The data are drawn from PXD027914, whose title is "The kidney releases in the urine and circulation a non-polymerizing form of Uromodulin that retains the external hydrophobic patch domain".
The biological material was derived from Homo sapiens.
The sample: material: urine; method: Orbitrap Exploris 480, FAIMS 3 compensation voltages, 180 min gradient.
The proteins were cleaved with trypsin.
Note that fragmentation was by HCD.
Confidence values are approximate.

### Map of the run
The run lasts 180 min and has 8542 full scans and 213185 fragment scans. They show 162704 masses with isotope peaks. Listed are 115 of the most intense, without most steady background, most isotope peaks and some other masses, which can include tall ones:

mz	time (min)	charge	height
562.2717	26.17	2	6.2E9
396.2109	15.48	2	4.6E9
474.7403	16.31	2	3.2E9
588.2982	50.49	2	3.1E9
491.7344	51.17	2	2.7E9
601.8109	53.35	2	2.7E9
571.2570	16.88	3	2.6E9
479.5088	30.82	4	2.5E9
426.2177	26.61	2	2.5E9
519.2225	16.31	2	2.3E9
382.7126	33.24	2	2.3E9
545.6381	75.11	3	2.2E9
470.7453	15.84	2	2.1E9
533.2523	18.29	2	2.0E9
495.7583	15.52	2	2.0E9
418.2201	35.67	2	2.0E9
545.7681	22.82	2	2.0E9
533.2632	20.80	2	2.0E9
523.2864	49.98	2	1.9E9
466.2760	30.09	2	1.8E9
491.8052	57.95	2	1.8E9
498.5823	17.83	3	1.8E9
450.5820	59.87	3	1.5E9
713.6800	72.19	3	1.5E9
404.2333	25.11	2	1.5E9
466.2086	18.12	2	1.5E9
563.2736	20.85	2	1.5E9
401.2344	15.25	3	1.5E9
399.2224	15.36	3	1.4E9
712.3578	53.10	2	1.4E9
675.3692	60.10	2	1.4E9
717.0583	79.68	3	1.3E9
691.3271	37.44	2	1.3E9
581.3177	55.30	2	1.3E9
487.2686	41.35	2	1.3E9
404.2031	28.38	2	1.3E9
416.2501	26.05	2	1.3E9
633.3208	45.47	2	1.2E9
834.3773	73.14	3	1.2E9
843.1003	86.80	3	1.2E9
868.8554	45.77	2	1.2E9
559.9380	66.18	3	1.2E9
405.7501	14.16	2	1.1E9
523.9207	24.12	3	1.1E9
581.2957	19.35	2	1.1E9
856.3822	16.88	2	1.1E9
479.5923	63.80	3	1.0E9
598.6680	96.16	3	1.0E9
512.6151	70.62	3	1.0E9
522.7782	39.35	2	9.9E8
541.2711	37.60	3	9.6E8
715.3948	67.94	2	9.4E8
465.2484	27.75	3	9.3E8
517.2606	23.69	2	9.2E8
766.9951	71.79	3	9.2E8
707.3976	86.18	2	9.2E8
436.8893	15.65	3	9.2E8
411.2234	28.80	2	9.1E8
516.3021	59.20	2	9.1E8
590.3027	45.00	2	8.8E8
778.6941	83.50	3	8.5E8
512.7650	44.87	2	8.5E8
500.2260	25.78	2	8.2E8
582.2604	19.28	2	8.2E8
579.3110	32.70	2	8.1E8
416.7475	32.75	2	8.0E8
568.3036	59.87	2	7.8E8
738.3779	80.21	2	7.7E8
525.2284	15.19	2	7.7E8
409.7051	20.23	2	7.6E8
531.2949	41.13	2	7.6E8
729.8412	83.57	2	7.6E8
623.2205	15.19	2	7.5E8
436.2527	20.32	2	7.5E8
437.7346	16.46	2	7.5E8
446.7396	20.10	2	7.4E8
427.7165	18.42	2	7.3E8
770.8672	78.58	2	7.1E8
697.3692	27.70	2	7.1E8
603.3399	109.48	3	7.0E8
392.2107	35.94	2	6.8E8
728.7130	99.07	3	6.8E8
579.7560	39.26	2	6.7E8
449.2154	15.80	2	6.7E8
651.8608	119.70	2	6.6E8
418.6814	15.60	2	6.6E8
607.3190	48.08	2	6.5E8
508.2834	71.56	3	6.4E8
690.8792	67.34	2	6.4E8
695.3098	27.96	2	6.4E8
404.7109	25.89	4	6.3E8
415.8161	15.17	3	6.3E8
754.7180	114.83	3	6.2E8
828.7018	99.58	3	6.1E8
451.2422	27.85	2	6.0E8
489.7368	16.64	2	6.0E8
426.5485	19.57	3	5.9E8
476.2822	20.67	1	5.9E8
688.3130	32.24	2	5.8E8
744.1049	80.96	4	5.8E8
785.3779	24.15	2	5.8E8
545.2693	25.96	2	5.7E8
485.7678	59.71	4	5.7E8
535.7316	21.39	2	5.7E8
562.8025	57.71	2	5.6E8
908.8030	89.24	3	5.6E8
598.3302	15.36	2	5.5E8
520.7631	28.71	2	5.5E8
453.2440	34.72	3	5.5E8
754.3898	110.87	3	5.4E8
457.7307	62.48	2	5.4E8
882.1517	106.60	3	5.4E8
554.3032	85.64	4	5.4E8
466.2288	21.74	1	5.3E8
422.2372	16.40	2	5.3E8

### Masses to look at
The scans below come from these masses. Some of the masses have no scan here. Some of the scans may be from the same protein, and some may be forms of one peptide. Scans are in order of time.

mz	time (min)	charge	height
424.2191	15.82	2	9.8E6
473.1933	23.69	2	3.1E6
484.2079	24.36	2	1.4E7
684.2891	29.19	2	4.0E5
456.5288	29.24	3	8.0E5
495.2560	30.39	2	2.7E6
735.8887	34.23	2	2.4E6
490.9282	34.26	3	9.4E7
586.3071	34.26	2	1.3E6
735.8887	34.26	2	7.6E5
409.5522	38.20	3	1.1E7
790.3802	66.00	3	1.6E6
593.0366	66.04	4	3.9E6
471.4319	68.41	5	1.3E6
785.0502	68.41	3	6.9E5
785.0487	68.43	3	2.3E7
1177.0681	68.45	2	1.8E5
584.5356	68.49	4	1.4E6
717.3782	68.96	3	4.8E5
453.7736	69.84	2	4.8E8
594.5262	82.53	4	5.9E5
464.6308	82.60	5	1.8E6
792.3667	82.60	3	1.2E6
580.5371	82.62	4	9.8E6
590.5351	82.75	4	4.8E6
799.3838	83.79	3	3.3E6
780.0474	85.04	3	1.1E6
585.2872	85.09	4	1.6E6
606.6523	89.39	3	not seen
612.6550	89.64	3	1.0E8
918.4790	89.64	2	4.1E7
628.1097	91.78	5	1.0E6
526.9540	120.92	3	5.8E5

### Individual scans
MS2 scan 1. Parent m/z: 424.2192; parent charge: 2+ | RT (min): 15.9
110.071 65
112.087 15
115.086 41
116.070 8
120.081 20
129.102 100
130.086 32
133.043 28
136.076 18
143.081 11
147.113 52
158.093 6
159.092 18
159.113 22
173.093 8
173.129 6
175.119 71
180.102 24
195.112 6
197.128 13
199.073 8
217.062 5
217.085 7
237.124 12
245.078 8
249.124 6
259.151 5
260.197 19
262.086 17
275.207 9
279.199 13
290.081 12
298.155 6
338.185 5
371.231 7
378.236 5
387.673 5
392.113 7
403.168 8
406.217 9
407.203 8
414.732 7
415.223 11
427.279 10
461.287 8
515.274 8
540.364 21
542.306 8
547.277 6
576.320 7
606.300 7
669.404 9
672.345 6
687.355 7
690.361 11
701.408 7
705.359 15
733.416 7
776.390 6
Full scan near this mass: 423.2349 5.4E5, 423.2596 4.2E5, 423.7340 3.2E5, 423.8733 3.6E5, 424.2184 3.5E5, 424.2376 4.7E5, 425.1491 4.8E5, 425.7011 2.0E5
Fragment assignments:
y1 147.113
y2 275.207
y3 461.287
y4 576.320
y5 705.359
y6 776.390
b2 143.081
y1-H2O 129.102
y1-NH3 130.086
a2 115.086
imm(W) 159.092
Matches: {"AAEDWKK": "99%"}

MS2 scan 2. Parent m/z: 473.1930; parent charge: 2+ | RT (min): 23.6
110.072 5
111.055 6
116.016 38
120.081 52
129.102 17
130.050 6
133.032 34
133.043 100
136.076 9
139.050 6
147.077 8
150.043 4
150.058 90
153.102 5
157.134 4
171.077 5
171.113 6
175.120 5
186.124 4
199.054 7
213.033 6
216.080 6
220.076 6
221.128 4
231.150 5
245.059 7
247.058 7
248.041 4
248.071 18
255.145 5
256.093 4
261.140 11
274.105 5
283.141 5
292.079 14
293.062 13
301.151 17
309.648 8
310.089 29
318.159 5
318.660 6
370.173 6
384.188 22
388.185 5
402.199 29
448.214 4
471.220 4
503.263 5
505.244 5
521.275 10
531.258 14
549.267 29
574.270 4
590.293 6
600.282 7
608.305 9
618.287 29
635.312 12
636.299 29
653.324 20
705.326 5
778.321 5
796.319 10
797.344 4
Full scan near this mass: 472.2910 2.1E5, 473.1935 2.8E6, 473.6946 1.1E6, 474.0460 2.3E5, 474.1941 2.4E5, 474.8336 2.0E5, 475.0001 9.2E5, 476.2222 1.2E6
Fragment assignments:
y1 150.058
y2 310.089
b2 186.124
b3 301.151
b4 402.199
b5 549.267
b6 636.299
y2-H2O 292.079
b3-H2O 283.141
b4-H2O 384.188
b5-H2O 531.258
b6-H2O 618.287
b6-H2O++ 309.648
b7-H2O 778.321
a5 521.275
a6 608.305
internal SC[Carbamidomethyl]-CO 220.076
internal SC[Carbamidomethyl] 248.071
internal GDT-H2O 256.093
internal GDT 274.105
imm(F) 120.081
imm(C(cam)) 133.043
Matches: {"KGDTFSC[Carbamidomethyl]M": "99%"}

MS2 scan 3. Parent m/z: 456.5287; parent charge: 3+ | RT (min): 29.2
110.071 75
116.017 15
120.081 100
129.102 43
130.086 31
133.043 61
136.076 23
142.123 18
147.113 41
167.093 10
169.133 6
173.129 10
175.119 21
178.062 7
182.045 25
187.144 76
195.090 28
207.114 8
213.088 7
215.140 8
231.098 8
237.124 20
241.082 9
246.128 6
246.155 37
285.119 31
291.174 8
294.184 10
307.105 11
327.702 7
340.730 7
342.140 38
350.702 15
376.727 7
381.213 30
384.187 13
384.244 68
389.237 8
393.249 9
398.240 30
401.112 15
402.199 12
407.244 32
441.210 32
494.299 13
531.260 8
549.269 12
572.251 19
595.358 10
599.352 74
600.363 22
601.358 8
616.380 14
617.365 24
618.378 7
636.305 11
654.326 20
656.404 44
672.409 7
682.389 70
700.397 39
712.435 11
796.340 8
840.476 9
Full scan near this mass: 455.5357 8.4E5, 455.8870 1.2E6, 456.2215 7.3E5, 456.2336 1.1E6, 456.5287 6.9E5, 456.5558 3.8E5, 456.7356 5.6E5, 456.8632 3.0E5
Relative to scan 2, the neutral mass is about 422.19 Da heavier. Shared peaks include scan 2's b4, b5 and b6. Moved by the same mass: that scan's y1 to 572.251 (y5 here).
Fragment assignments:
y2 285.119
y3 342.140
y4 441.210
y5 572.251
b4 402.199
b5 549.269
b6 636.305
b7 796.340
b4-H2O 384.187
b5-H2O 531.260
imm(H) 110.071
imm(F) 120.081
imm(C(cam)) 133.043
Matches: {"KGDTFSC[Carbamidomethyl]MVGHE": "99%"}

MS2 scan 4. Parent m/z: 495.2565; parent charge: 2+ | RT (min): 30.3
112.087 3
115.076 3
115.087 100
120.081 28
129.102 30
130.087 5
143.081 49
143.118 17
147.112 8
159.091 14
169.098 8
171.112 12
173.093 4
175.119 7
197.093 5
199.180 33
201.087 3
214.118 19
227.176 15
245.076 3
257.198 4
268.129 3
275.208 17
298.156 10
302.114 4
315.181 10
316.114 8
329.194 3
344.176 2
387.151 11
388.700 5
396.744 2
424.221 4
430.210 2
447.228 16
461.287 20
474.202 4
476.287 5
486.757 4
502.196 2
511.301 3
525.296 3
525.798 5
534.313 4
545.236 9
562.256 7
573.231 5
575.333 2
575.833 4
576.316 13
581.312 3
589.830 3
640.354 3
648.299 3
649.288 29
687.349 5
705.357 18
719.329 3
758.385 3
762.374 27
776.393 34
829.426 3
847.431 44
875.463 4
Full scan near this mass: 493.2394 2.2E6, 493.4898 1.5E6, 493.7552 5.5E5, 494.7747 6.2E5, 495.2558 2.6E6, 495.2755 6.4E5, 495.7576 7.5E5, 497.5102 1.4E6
Against scan 1, this peptide measures about 142.07 Da heavier. Recurring here: scan 1's y1, y2, y3, y4, y5 and y6.
Fragment assignments:
y1 147.112
y2 275.208
y3 461.287
y4 576.316
y5 705.357
y6 776.393
y6++ 388.700
y7 847.431
y7++ 424.221
b1 143.081
b2 214.118
y1-H2O 129.102
y1-NH3 130.087
y2-H2O 257.198
y5-H2O 687.349
y5-H2O++ 344.176
y6-H2O 758.385
y7-H2O 829.426
a1 115.087
internal AE-CO 173.093
internal AE 201.087
internal ED 245.076
internal DW 302.114
internal WK 315.181
internal AED 316.114
internal AAED 387.151
internal DWK 430.210
internal AEDW 502.196
imm(W) 159.091
Matches: {"[Carbamyl]-VAAEDWKK": "80%"}

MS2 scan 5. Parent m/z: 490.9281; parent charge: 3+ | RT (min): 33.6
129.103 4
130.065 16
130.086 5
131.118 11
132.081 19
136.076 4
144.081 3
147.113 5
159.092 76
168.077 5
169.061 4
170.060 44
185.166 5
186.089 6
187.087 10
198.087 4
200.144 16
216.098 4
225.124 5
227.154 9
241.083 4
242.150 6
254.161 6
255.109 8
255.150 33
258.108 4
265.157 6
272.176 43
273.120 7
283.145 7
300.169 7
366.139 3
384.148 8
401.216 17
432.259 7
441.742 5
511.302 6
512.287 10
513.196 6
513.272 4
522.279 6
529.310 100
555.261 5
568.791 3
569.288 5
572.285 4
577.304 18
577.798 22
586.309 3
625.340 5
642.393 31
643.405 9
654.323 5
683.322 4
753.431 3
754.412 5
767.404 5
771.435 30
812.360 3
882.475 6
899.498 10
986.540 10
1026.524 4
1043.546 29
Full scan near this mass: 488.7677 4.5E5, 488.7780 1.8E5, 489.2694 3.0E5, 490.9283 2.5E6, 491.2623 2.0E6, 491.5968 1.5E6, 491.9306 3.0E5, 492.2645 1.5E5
Fragment assignments:
y1 147.113
y3 432.259
y4 529.310
y4++ 265.157
y5 642.393
y6 771.435
y7 899.498
y8 986.540
y9 1043.546
y9++ 522.279
y10++ 586.309
b2 300.169
b5 572.285
y1-H2O 129.103
y1-NH3 130.086
y4-H2O 511.302
y4-NH3 512.287
y6-H2O 753.431
y6-NH3 754.412
y7-NH3 882.475
y7-NH3++ 441.742
y9-NH3 1026.524
y9-H2O++ 513.272
y10-H2O++ 577.304
y10-NH3++ 577.798
b5-NH3 555.261
b6-NH3 683.322
b7-NH3 812.360
b11-NH3++ 654.323
a2 272.176
internal QG 186.089
internal SQ-H2O 198.087
internal SQ 216.098
internal LQ 242.150
internal PR 254.161
internal QGS-H2O 255.109
internal QE 258.108
internal QGS 273.120
imm(W) 159.092
Matches: {"WLQGSQELPREK": "99%"}

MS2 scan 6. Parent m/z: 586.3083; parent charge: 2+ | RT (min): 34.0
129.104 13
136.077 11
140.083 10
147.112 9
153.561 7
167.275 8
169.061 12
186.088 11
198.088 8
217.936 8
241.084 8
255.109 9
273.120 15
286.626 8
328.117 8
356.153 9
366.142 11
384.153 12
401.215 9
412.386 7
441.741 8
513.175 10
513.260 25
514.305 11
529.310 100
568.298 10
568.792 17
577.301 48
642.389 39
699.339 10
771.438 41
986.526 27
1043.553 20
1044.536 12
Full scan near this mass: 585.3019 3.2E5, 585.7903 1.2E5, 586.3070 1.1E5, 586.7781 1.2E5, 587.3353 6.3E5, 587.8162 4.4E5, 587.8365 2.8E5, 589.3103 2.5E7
Relative to scan 5, this peptide measures about 299.16 Da lighter. The two peak together, so the shorter may have broken off the longer in the ion source. Shared peaks include scan 5's y1, y4, y5, y6, y8 and y9. Moved by the same mass: that scan's b5 to 273.120 (b3 here).
Fragment assignments:
y1 147.112
y4 529.310
y5 642.389
y6 771.438
y8 986.526
y9 1043.553
b2 186.088
b3 273.120
b9++ 513.260
y1-H2O 129.104
y7-NH3++ 441.741
b2-NH3 169.061
b3-H2O 255.109
b4-NH3 384.153
precursor-H2O++ 577.301
Matches: {"QGSQELPREK": "99%"}

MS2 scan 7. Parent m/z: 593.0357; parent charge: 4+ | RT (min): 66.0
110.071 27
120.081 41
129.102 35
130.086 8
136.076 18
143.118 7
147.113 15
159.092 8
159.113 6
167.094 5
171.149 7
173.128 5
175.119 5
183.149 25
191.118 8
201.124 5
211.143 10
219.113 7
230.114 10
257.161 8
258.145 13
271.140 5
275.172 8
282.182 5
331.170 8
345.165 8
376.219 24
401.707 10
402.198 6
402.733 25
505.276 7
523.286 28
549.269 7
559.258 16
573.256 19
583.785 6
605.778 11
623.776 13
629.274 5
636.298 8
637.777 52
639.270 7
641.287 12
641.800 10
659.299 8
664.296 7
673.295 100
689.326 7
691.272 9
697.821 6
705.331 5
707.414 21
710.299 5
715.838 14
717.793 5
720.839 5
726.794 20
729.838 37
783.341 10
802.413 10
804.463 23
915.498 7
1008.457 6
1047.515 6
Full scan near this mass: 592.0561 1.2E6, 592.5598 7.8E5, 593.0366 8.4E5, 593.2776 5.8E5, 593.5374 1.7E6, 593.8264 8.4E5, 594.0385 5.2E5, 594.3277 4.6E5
Compared with scan 3, the neutral mass is about 1001.55 Da heavier. Recurring here: scan 3's b4, b5 and b6.
Fragment assignments:
y1 147.113
y2 275.172
y3 376.219
y4 523.286
y6 707.414
y7 804.463
y7++ 402.733
b4 402.198
b5 549.269
b6 636.298
b12++ 691.272
b13++ 726.794
b14++ 783.341
y1-H2O 129.102
y1-NH3 130.086
y2-H2O 257.161
y2-NH3 258.145
y4-H2O 505.276
b13-H2O++ 717.793
internal ALP 282.182
imm(H) 110.071
imm(F) 120.081
Matches: {"KGDTFSC[Carbamidomethyl]M[Dioxidation]VGHEALPLAFTQK": "85%"}

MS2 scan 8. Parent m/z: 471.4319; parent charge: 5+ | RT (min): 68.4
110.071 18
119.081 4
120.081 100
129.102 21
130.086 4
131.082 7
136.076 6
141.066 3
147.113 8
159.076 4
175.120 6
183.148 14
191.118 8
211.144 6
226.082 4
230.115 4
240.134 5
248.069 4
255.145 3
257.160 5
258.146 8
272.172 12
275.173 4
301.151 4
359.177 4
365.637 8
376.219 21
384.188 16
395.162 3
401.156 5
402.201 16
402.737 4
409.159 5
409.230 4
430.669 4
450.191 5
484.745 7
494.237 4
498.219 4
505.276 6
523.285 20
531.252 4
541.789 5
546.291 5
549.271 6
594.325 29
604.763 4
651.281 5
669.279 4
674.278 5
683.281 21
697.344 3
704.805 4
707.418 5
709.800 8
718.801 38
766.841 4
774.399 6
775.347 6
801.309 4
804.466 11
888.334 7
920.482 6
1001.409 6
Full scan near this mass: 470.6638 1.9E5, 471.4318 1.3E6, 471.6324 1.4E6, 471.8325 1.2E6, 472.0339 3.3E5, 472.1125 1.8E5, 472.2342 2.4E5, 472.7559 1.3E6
Compared with scan 7, this peptide measures about 15.99 Da lighter. Shared peaks include that scan's b5, y1, y2, y3, y4, y6, y7 and y7++. Moved by the same mass, divided by the ion's charge: that scan's b12++ to 683.281, b13++ to 718.801, b14++ to 775.347.
Fragment assignments:
y1 147.113
y2 275.173
y3 376.219
y4 523.285
y5 594.325
y6 707.418
y7 804.466
y7++ 402.737
b3 301.151
b4 402.201
b5 549.271
b12++ 683.281
b13++ 718.801
b14++ 775.347
y1-H2O 129.102
y1-NH3 130.086
y2-H2O 257.160
y2-NH3 258.146
y4-H2O 505.276
b4-H2O 384.188
b5-H2O 531.252
b12-H2O++ 674.278
b13-H2O++ 709.800
b14-NH3++ 766.841
internal LP-CO 183.148
internal LP 211.144
internal TQ 230.115
internal SC[Carbamidomethyl] 248.069
imm(H) 110.071
imm(F) 120.081
Matches: {"KGDTFSC[Carbamidomethyl]M[Oxidation]VGHEALPLAFTQK": "99%"}

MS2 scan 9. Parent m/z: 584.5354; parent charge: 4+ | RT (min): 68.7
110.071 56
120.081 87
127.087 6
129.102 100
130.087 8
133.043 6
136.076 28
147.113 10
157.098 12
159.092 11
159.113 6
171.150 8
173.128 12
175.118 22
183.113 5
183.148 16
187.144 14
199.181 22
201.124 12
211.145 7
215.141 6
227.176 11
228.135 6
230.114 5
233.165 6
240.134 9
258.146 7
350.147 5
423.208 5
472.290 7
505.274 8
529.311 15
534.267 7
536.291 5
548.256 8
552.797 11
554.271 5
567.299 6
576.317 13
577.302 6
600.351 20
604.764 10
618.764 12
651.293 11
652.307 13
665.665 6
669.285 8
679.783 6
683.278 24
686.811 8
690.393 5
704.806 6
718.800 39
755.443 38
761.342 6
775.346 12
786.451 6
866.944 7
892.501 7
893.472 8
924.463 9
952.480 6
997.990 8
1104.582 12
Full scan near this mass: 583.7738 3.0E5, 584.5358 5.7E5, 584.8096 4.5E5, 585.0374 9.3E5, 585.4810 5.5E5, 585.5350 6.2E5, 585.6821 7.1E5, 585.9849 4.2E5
Fragment assignments:
y1 147.113
y4 505.274
y5 576.317
y7 786.451
b11++ 618.764
b12++ 683.278
b13++ 718.800
b14++ 775.346
y1-H2O 129.102
y1-NH3 130.087
y2-NH3 258.146
imm(H) 110.071
imm(F) 120.081
imm(C(cam)) 133.043
Matches: {"KGDTFSC[Carbamidomethyl]M[Oxidation]VGHEALPLAFT[Dehydrated]QK": "35%"}

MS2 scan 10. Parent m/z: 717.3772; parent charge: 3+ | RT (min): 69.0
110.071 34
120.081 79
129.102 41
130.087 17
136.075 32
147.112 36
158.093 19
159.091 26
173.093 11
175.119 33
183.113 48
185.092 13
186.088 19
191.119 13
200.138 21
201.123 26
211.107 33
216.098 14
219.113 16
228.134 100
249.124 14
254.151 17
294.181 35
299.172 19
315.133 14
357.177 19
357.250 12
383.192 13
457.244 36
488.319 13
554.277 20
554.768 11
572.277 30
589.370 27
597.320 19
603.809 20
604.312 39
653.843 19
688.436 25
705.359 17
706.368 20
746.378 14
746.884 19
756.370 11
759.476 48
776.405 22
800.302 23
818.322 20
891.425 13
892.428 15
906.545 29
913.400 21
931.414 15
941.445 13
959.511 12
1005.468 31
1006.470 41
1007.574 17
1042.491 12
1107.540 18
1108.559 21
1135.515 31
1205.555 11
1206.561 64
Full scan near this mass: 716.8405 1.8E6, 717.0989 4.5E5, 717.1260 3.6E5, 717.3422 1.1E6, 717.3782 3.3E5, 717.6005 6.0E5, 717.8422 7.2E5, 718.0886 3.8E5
Fragment assignments:
y1 175.119
y4 488.319
y5 589.370
y6 688.436
y7 759.476
y8 906.545
y9 1007.574
b3++ 158.093
b5 572.277
b7 756.370
b9 941.445
b10 1042.491
b5-H2O 554.277
imm(F) 120.081
Matches: {"ASRQEPSQGTTTFAVTSILR": "99%"}

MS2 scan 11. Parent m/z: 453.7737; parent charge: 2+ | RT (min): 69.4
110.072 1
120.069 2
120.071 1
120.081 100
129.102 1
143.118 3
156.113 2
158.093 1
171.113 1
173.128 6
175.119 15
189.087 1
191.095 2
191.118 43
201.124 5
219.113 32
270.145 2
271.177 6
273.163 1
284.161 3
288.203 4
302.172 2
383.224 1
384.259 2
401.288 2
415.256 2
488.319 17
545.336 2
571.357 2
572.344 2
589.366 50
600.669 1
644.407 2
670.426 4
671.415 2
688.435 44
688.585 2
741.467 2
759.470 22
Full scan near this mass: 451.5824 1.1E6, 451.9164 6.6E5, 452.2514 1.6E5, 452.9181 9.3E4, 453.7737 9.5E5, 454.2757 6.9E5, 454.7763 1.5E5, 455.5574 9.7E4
Compared with scan 10, the neutral mass is about 1243.58 Da lighter. Recurring here: scan 10's y1, y4, y5, y6 and y7.
Fragment assignments:
y1 175.119
y2 288.203
y3 401.288
y4 488.319
y5 589.366
y6 688.435
y7 759.470
b2 219.113
y1-NH3 158.093
y2-NH3 271.177
y3-NH3 384.259
y5-H2O 571.357
y5-NH3 572.344
y6-H2O 670.426
y7-H2O 741.467
a2 191.118
internal AV-CO 143.118
internal AV 171.113
internal VT-CO 173.128
internal TS 189.087
internal VT 201.124
internal TSI-H2O 284.161
internal TSI 302.172
internal TSIL 415.256
imm(F) 120.081
Matches: {"FAVTSILR": "99%"}

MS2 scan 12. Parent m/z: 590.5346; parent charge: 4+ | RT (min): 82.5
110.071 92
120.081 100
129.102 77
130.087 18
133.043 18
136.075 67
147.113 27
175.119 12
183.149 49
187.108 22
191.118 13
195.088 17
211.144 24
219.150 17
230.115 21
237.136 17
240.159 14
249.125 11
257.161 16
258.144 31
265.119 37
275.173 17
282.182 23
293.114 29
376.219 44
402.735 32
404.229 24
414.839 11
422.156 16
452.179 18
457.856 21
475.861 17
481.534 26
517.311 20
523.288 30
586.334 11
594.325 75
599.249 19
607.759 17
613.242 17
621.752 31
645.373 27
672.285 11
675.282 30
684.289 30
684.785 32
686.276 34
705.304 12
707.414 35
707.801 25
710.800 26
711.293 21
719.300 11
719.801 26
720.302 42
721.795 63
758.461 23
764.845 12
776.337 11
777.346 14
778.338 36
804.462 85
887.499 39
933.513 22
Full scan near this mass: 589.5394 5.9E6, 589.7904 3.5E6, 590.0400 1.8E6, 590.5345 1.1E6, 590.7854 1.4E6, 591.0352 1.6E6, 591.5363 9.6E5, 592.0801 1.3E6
Fragment assignments: none made
Matches: not identified

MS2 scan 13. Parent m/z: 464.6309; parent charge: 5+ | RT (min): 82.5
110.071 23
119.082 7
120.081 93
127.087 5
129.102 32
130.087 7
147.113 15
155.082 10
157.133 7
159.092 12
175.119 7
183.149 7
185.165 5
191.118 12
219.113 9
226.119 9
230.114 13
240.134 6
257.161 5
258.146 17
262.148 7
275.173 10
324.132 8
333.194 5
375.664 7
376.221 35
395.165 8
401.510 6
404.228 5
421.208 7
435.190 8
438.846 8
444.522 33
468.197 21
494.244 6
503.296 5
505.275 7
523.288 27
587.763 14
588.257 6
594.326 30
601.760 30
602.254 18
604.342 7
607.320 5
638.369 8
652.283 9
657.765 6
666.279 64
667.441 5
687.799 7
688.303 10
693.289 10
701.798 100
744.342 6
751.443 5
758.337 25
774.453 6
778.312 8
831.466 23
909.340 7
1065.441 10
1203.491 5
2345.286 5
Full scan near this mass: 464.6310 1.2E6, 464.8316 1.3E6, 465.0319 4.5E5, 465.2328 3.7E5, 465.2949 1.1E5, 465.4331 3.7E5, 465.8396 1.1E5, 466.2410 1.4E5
Fragment assignments:
y1 147.113
y2 275.173
y3 376.221
y4 523.288
y4++ 262.148
y5 594.326
b7 778.312
b10 1065.441
b11++ 601.760
b11+++ 401.510
b12++ 666.279
b12+++ 444.522
b13++ 701.798
b13+++ 468.197
b14++ 758.337
y1-H2O 129.102
y1-NH3 130.087
y2-H2O 257.161
y2-NH3 258.146
y4-H2O 505.275
b12-NH3++ 657.765
b13-NH3++ 693.289
internal AF-CO 191.118
internal AF 219.113
internal TQ 230.114
internal GHE 324.132
internal GHEA 395.165
imm(H) 110.071
imm(F) 120.081
Matches: {"KGDT[Dehydrated]FSC[Carbamidomethyl]MVGHEALPLAFTQK": "35%", "KGDTFS[Dehydrated]C[Carbamidomethyl]MVGHEALPLAFTQK": "30%", "KGD[Dehydrated]TFSC[Carbamidomethyl]MVGHEALPLAFTQK": "20%"}

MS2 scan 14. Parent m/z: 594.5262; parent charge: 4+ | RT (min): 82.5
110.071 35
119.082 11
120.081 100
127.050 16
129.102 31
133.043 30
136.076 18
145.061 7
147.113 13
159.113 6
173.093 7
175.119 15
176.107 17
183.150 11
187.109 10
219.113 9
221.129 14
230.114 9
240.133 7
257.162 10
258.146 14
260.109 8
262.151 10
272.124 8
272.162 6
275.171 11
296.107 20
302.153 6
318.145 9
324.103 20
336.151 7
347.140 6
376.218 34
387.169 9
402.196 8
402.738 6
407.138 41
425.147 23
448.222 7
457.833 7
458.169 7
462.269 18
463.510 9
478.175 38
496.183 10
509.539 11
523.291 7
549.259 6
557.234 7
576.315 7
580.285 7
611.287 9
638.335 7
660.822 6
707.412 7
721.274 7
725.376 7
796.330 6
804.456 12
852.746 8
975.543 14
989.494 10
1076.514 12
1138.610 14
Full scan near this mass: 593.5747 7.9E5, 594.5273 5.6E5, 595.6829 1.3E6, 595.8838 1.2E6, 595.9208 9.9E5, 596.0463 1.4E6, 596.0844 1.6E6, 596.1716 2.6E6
Fragment assignments:
y1 147.113
y2 275.171
y3 376.218
y4 523.291
y4++ 262.151
y6 707.412
y7 804.456
y7++ 402.738
b4 402.196
b5 549.259
b7 796.330
y1-H2O 129.102
y2-H2O 257.162
y2-NH3 258.146
y5-H2O 576.315
b13-NH3++ 721.274
internal AFTQ 448.222
internal SC[Carbamidomethyl]MV 478.175
internal TFSC[Carbamidomethyl] 496.183
imm(H) 110.071
imm(F) 120.081
imm(C(cam)) 133.043
Matches: {"KGDTFSC[Carbamidomethyl]MVGHEALPLAFTQK and a calcium ion in place of two protons (+37.947 Da), position not fixed by the fragments": "40%"}

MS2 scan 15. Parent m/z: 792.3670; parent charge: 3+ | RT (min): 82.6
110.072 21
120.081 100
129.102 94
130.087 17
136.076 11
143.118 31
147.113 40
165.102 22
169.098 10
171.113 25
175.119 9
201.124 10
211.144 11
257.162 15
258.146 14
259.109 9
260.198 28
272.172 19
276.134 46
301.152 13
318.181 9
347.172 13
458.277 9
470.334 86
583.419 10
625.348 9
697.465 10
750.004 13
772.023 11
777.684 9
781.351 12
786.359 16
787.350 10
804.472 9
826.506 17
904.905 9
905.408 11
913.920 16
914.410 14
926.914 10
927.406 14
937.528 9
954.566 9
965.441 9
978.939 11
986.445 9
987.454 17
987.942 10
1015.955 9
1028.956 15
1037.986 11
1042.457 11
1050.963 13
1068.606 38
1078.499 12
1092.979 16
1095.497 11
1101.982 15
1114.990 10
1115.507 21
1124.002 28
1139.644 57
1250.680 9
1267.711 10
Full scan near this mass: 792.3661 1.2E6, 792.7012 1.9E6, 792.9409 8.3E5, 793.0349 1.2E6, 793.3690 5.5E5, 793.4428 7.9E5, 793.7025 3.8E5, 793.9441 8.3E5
Fragment assignments:
y1 147.113
y7 804.472
y16++ 913.920
y17++ 987.454
y18++ 1037.986
y19++ 1095.497
y20++ 1124.002
b3 301.152
b17++ 926.914
b19++ 1050.963
b20++ 1114.990
y1-H2O 129.102
y1-NH3 130.087
y2-H2O 257.162
y2-NH3 258.146
y16-H2O++ 904.905
y16-NH3++ 905.408
y17-NH3++ 978.939
y18-H2O++ 1028.956
y20-NH3++ 1115.507
b2-NH3 169.098
b19-NH3++ 1042.457
precursor-H2O+++ 786.359
imm(H) 110.072
imm(F) 120.081
Matches: {"KGDTFSC[Carbamidomethyl]MVGHEALPLAFTQK plus a calcium ion in place of two protons (+37.947 Da), site not determined": "40%"}

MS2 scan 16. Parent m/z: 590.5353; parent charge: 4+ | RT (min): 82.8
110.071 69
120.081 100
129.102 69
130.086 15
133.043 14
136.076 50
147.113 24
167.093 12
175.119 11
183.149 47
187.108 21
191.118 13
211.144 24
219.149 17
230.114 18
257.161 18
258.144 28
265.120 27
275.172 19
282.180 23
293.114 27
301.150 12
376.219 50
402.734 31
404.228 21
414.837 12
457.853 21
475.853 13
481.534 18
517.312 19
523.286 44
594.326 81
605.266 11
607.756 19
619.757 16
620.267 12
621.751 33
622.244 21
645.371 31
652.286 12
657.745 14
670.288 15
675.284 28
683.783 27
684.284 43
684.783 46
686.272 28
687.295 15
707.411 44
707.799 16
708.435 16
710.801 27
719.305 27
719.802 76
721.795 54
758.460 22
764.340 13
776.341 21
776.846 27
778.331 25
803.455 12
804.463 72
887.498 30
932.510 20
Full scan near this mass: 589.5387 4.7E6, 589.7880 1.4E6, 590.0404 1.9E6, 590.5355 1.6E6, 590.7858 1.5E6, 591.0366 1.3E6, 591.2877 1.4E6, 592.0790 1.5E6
Fragment assignments: none made
Matches: not identified

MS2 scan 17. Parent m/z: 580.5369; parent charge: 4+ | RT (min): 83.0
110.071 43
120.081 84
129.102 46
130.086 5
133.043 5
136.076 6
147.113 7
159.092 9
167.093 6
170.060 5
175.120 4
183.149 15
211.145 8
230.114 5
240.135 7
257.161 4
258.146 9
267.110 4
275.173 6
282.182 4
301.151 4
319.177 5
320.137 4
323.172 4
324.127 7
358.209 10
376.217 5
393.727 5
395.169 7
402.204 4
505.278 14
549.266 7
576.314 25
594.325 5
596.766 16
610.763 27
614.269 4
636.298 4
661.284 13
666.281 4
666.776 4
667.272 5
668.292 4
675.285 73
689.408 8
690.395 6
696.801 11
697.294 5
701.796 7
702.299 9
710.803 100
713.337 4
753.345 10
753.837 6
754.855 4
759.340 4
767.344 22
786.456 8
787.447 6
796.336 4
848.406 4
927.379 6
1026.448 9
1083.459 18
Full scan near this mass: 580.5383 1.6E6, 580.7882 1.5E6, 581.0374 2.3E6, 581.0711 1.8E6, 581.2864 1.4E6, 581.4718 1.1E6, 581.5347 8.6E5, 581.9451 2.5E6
Fragment assignments: none made
Matches: none found

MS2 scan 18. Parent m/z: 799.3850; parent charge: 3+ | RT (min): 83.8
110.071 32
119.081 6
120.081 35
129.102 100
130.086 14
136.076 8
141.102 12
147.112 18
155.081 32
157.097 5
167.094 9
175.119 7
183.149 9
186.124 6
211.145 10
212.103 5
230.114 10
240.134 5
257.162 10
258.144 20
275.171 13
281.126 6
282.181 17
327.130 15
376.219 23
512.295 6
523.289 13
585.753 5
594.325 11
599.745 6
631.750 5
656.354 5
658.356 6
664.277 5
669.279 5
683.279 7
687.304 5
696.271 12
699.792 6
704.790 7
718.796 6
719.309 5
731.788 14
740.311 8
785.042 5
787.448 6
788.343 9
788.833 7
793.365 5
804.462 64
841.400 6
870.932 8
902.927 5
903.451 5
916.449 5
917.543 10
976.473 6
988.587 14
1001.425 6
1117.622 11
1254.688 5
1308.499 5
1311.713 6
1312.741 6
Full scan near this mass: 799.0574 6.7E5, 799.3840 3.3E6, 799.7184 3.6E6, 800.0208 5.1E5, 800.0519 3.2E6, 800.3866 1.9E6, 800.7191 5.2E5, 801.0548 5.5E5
Against scan 8, this peptide measures about 43.01 Da heavier. Shared peaks include scan 8's y1, y2, y3, y4, y5 and y7. Moved by the same mass, divided by the ion's charge: scan 8's b12++ to 704.790, b13++ to 740.311.
Fragment assignments:
y1 147.112
y2 275.171
y3 376.219
y4 523.289
y5 594.325
y7 804.462
y8 917.543
y9 988.587
y10 1117.622
y11 1254.688
y12 1311.713
y12++ 656.354
y16++ 902.927
y17++ 976.473
b12++ 704.790
b13++ 740.311
y1-H2O 129.102
y1-NH3 130.086
y2-H2O 257.162
y2-NH3 258.144
y7-NH3 787.448
b2-NH3 212.103
b3-NH3 327.130
b11-NH3++ 631.750
b12-NH3++ 696.271
b13-NH3++ 731.788
b14-NH3++ 788.343
precursor-H2O+++ 793.365
internal VG 157.097
internal LP-CO 183.149
internal LP 211.145
internal TQ 230.114
internal ALP 282.181
internal PLAFTQ 658.356
imm(H) 110.071
imm(F) 120.081
Matches: {"[Carbamyl]-KGDTFSC[Carbamidomethyl]M[Oxidation]VGHEALPLAFTQK": "85%"}

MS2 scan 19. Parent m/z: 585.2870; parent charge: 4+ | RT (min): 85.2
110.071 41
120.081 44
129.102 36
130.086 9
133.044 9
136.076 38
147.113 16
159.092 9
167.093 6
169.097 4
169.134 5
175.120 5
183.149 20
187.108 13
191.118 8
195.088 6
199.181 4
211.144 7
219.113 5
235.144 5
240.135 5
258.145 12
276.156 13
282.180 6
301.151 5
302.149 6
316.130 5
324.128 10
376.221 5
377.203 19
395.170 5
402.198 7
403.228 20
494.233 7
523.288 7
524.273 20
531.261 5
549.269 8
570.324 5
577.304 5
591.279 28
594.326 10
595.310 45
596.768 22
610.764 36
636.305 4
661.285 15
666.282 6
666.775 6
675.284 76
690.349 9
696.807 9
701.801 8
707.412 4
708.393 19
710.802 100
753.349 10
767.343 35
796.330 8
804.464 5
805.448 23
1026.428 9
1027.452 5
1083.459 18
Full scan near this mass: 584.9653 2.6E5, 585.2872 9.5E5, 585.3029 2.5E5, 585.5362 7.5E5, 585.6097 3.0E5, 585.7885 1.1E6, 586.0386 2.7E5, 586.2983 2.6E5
Relative to scan 8, this peptide measures about 15.00 Da lighter. Recurring here: that scan's b3, b4, b5 and y1.
Fragment assignments:
y1 147.113
y2 276.156
y3 377.203
y4 524.273
y5 595.310
y6 708.393
y7 805.448
y7++ 403.228
b3 301.151
b4 402.198
b5 549.269
b6 636.305
b7 796.330
b9 1026.428
b10 1083.459
b11++ 610.764
b12++ 675.284
b13++ 710.802
b14++ 767.343
y1-H2O 129.102
y1-NH3 130.086
y2-H2O 258.145
y5-H2O 577.304
b2-NH3 169.097
b5-H2O 531.261
b12-H2O++ 666.282
b12-NH3++ 666.775
b13-H2O++ 701.801
internal GH-CO 167.093
internal LP-CO 183.149
internal AF-CO 191.118
internal GH 195.088
internal LP 211.144
internal AF 219.113
internal ALP 282.180
internal GHE 324.128
internal GHEA 395.170
imm(H) 110.071
imm(F) 120.081
imm(C(cam)) 133.044
Matches: {"KGDTFSC[Carbamidomethyl]MVGHEALPLAFTQ[Deamidated]K": "99%"}

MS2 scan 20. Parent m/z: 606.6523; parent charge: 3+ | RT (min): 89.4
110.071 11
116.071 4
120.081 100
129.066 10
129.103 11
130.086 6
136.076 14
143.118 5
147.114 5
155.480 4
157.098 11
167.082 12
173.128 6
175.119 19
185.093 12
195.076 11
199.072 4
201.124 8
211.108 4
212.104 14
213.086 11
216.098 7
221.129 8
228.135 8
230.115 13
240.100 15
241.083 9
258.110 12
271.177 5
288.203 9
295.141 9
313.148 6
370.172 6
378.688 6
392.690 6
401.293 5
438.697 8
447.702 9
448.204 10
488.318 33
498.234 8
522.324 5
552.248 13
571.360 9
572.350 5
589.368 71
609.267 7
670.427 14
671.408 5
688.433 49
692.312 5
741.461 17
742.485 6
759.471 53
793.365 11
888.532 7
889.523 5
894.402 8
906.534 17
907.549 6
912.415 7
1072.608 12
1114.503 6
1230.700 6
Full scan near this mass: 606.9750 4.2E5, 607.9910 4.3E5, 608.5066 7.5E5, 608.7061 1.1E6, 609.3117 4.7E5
Fragment assignments:
y1 175.119
y2 288.203
y3 401.293
y4 488.318
y5 589.368
y6 688.433
y7 759.471
y8 906.534
b2 258.110
b9 912.415
y2-NH3 271.177
y5-H2O 571.360
y5-NH3 572.350
y6-H2O 670.427
y6-NH3 671.408
y7-H2O 741.461
y8-H2O 888.532
y8-NH3 889.523
y12-H2O 1230.700
b2-H2O 240.100
b2-NH3 241.083
b5-H2O 552.248
b6-H2O 609.267
b7-H2O 692.312
b9-H2O 894.402
a2 230.115
internal PS-CO 157.098
internal PS-H2O 167.082
internal VT-CO 173.128
internal PS 185.093
internal VT 201.124
internal SQ 216.098
internal PSQ-H2O 295.141
internal PSQ 313.148
internal PSQG 370.172
imm(F) 120.081
Matches: {"QEPSQGT[Dehydrated]TTFAVTSILR": "30%", "QEPSQGTT[Dehydrated]TFAVTSILR": "20%", "QEPSQGTTT[Dehydrated]FAVTSILR": "20%", "QEPS[Dehydrated]QGTTTFAVTSILR": "15%"}

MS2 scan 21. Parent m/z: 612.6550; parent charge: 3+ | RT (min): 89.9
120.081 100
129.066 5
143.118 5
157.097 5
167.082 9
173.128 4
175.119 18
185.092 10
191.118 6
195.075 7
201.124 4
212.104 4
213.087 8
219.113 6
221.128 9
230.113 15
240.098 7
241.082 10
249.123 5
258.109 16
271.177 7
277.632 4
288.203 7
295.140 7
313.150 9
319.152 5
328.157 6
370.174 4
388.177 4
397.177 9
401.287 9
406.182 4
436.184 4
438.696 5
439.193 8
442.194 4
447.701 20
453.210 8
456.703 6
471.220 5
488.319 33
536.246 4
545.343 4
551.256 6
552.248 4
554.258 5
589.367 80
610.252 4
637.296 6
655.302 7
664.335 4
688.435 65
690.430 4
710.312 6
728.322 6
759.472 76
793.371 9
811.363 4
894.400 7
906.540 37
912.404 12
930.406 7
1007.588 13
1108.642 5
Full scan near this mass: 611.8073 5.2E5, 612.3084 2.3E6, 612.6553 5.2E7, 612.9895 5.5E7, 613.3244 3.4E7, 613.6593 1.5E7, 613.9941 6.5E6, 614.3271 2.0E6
Compared with scan 10, the neutral mass is about 314.17 Da lighter. Recurring here: scan 10's y1, y4, y5, y6, y7, y8 and y9. Moved by the same mass: scan 10's b5 to 258.109 (b2 here), b7 to 442.194 (b4 here), b10 to 728.322 (b7 here).
Fragment assignments:
y1 175.119
y2 288.203
y3 401.287
y4 488.319
y5 589.367
y6 688.435
y7 759.472
y8 906.540
y9 1007.588
y10 1108.642
b2 258.109
b4 442.194
b7 728.322
y2-NH3 271.177
b2-H2O 240.098
b2-NH3 241.082
b6-NH3 610.252
b7-H2O 710.312
b8-H2O 811.363
b9-H2O 912.404
a2 230.113
internal PS-CO 157.097
internal PS-H2O 167.082
internal VT-CO 173.128
internal PS 185.092
internal FA-CO 191.118
internal VT 201.124
internal FA 219.113
internal TF-CO 221.128
internal TF 249.123
internal PSQ-H2O 295.140
internal PSQ 313.150
internal PSQG 370.174
internal PSQGT 471.220
imm(F) 120.081
Matches: {"QEPSQGTTTFAVTSILR": "99%"}

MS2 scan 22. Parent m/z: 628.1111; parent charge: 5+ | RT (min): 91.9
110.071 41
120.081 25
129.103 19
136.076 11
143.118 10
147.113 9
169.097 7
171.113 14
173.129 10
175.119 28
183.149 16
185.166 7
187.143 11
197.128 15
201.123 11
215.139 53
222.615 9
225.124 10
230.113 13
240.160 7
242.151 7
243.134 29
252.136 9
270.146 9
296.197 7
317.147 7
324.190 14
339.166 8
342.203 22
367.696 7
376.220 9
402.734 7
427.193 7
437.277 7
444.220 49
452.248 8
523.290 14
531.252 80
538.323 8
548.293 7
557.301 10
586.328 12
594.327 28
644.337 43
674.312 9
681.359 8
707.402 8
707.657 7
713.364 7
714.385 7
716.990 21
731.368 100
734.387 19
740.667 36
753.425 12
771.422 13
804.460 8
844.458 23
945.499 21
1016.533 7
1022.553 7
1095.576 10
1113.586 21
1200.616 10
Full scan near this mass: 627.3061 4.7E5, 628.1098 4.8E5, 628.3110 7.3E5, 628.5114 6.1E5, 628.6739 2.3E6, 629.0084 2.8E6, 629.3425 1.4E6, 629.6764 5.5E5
Compared with scan 7, this peptide measures about 767.41 Da heavier. Recurring here: that scan's y1, y3, y4, y6, y7 and y7++.
Fragment assignments:
y1 147.113
y3 376.220
y4 523.290
y5 594.327
y6 707.402
y7 804.460
y7++ 402.734
y14++ 771.422
b2 171.113
b3 242.151
b19+++ 716.990
b20+++ 740.667
y1-H2O 129.103
a2 143.118
imm(H) 110.071
imm(F) 120.081
Matches: {"VAAEDWKKGDTFSC[Carbamidomethyl]MVGHEALPLAFTQK": "90%"}

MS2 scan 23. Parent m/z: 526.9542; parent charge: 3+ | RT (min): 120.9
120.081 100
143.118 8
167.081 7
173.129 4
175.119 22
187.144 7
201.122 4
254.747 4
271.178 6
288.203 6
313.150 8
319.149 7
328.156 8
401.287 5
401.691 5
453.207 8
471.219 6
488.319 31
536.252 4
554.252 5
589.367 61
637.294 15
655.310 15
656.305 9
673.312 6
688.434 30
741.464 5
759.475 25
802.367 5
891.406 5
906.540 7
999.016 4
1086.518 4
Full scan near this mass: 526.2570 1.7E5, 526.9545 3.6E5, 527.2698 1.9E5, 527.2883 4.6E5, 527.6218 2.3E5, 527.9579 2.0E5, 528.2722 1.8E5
Relative to scan 21, the neutral mass is about 257.10 Da lighter. Recurring here: that scan's y1, y2, y3, y4, y5, y6, y7 and y8. Moved by the same mass: scan 21's b7 to 471.219 (b5 here).
Fragment assignments:
y1 175.119
y2 288.203
y3 401.287
y4 488.319
y5 589.367
y6 688.434
y7 759.475
y8 906.540
b3 313.150
b5 471.219
b7 673.312
y2-NH3 271.178
y7-H2O 741.464
b2-H2O 167.081
b5-H2O 453.207
b6-H2O 554.252
b7-H2O 655.310
b8-H2O 802.367
internal VT-CO 173.129
internal VT 201.122
imm(F) 120.081
Matches: {"PSQGTTTFAVTSILR": "99%"}

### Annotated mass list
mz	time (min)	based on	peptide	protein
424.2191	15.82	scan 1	AAEDWKK	IGHA1 (or a close relative)
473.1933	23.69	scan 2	KGDTFSC[Carbamidomethyl]M	IGHA1
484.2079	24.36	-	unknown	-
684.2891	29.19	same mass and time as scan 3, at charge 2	KGDTFSC[Carbamidomethyl]MVGHE	IGHA1
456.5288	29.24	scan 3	KGDTFSC[Carbamidomethyl]MVGHE	IGHA1
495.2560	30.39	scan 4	[Carbamyl]-VAAEDWKK (uncertain)	IGHA1 (or a close relative), if the peptide is right
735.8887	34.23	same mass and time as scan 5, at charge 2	WLQGSQELPREK	IGHA1 (or a close relative)
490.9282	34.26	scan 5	WLQGSQELPREK	IGHA1 (or a close relative)
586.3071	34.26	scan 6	QGSQELPREK	IGHA1 (or a close relative)
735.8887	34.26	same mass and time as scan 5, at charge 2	WLQGSQELPREK	IGHA1 (or a close relative)
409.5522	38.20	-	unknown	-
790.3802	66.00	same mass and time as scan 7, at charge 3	KGDTFSC[Carbamidomethyl]M[Dioxidation]VGHEALPLAFTQK	IGHA1
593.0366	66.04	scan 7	KGDTFSC[Carbamidomethyl]M[Dioxidation]VGHEALPLAFTQK	IGHA1
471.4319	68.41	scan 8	KGDTFSC[Carbamidomethyl]M[Oxidation]VGHEALPLAFTQK	IGHA1
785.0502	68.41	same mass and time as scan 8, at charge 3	KGDTFSC[Carbamidomethyl]M[Oxidation]VGHEALPLAFTQK	IGHA1
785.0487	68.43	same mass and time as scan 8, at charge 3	KGDTFSC[Carbamidomethyl]M[Oxidation]VGHEALPLAFTQK	IGHA1
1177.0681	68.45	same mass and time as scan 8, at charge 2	KGDTFSC[Carbamidomethyl]M[Oxidation]VGHEALPLAFTQK	IGHA1
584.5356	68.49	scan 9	KGDTFSC[Carbamidomethyl]M[Oxidation]VGHEALPLAFT[Dehydrated]QK (only a guess)	IGHA1, if the peptide is right
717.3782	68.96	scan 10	ASRQEPSQGTTTFAVTSILR	IGHA1
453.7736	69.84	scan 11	FAVTSILR	IGHA1
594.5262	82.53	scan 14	KGDTFSC[Carbamidomethyl]MVGHEALPLAFTQK, carrying a calcium ion in place of two protons (+37.947 Da) at an undetermined site (only a guess)	IGHA1, if the peptide is right
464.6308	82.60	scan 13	KGDT[Dehydrated]FSC[Carbamidomethyl]MVGHEALPLAFTQK (site uncertain)	IGHA1
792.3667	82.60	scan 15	KGDTFSC[Carbamidomethyl]MVGHEALPLAFTQK plus a calcium ion in place of two protons (+37.947 Da), site not determined (only a guess)	IGHA1, if the peptide is right
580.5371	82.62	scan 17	unknown	-
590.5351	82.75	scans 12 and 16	unknown	-
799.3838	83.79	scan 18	[Carbamyl]-KGDTFSC[Carbamidomethyl]M[Oxidation]VGHEALPLAFTQK	IGHA1
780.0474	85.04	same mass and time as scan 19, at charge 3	KGDTFSC[Carbamidomethyl]MVGHEALPLAFTQ[Deamidated]K	IGHA1
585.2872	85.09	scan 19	KGDTFSC[Carbamidomethyl]MVGHEALPLAFTQ[Deamidated]K	IGHA1
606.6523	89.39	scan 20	QEPSQGT[Dehydrated]TTFAVTSILR (site uncertain)	IGHA1
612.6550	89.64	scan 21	QEPSQGTTTFAVTSILR	IGHA1
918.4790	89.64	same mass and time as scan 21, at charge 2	QEPSQGTTTFAVTSILR	IGHA1
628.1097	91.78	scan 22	VAAEDWKKGDTFSC[Carbamidomethyl]MVGHEALPLAFTQK	IGHA1
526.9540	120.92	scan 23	PSQGTTTFAVTSILR	IGHA1

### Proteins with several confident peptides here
- Scans 1, 2, 3, 5, 6, 7, 8, 10, 11, 13, 18, 19, 20, 21, 22 and 23: 11 peptides of Immunoglobulin heavy constant alpha 1 (IGHA1, P01876). These scans cover residues 264-275 and 280-327 of its 398 residues. 3 of the peptides could also come from a close relative. Scans 4, 9, 14 and 15 may belong here too.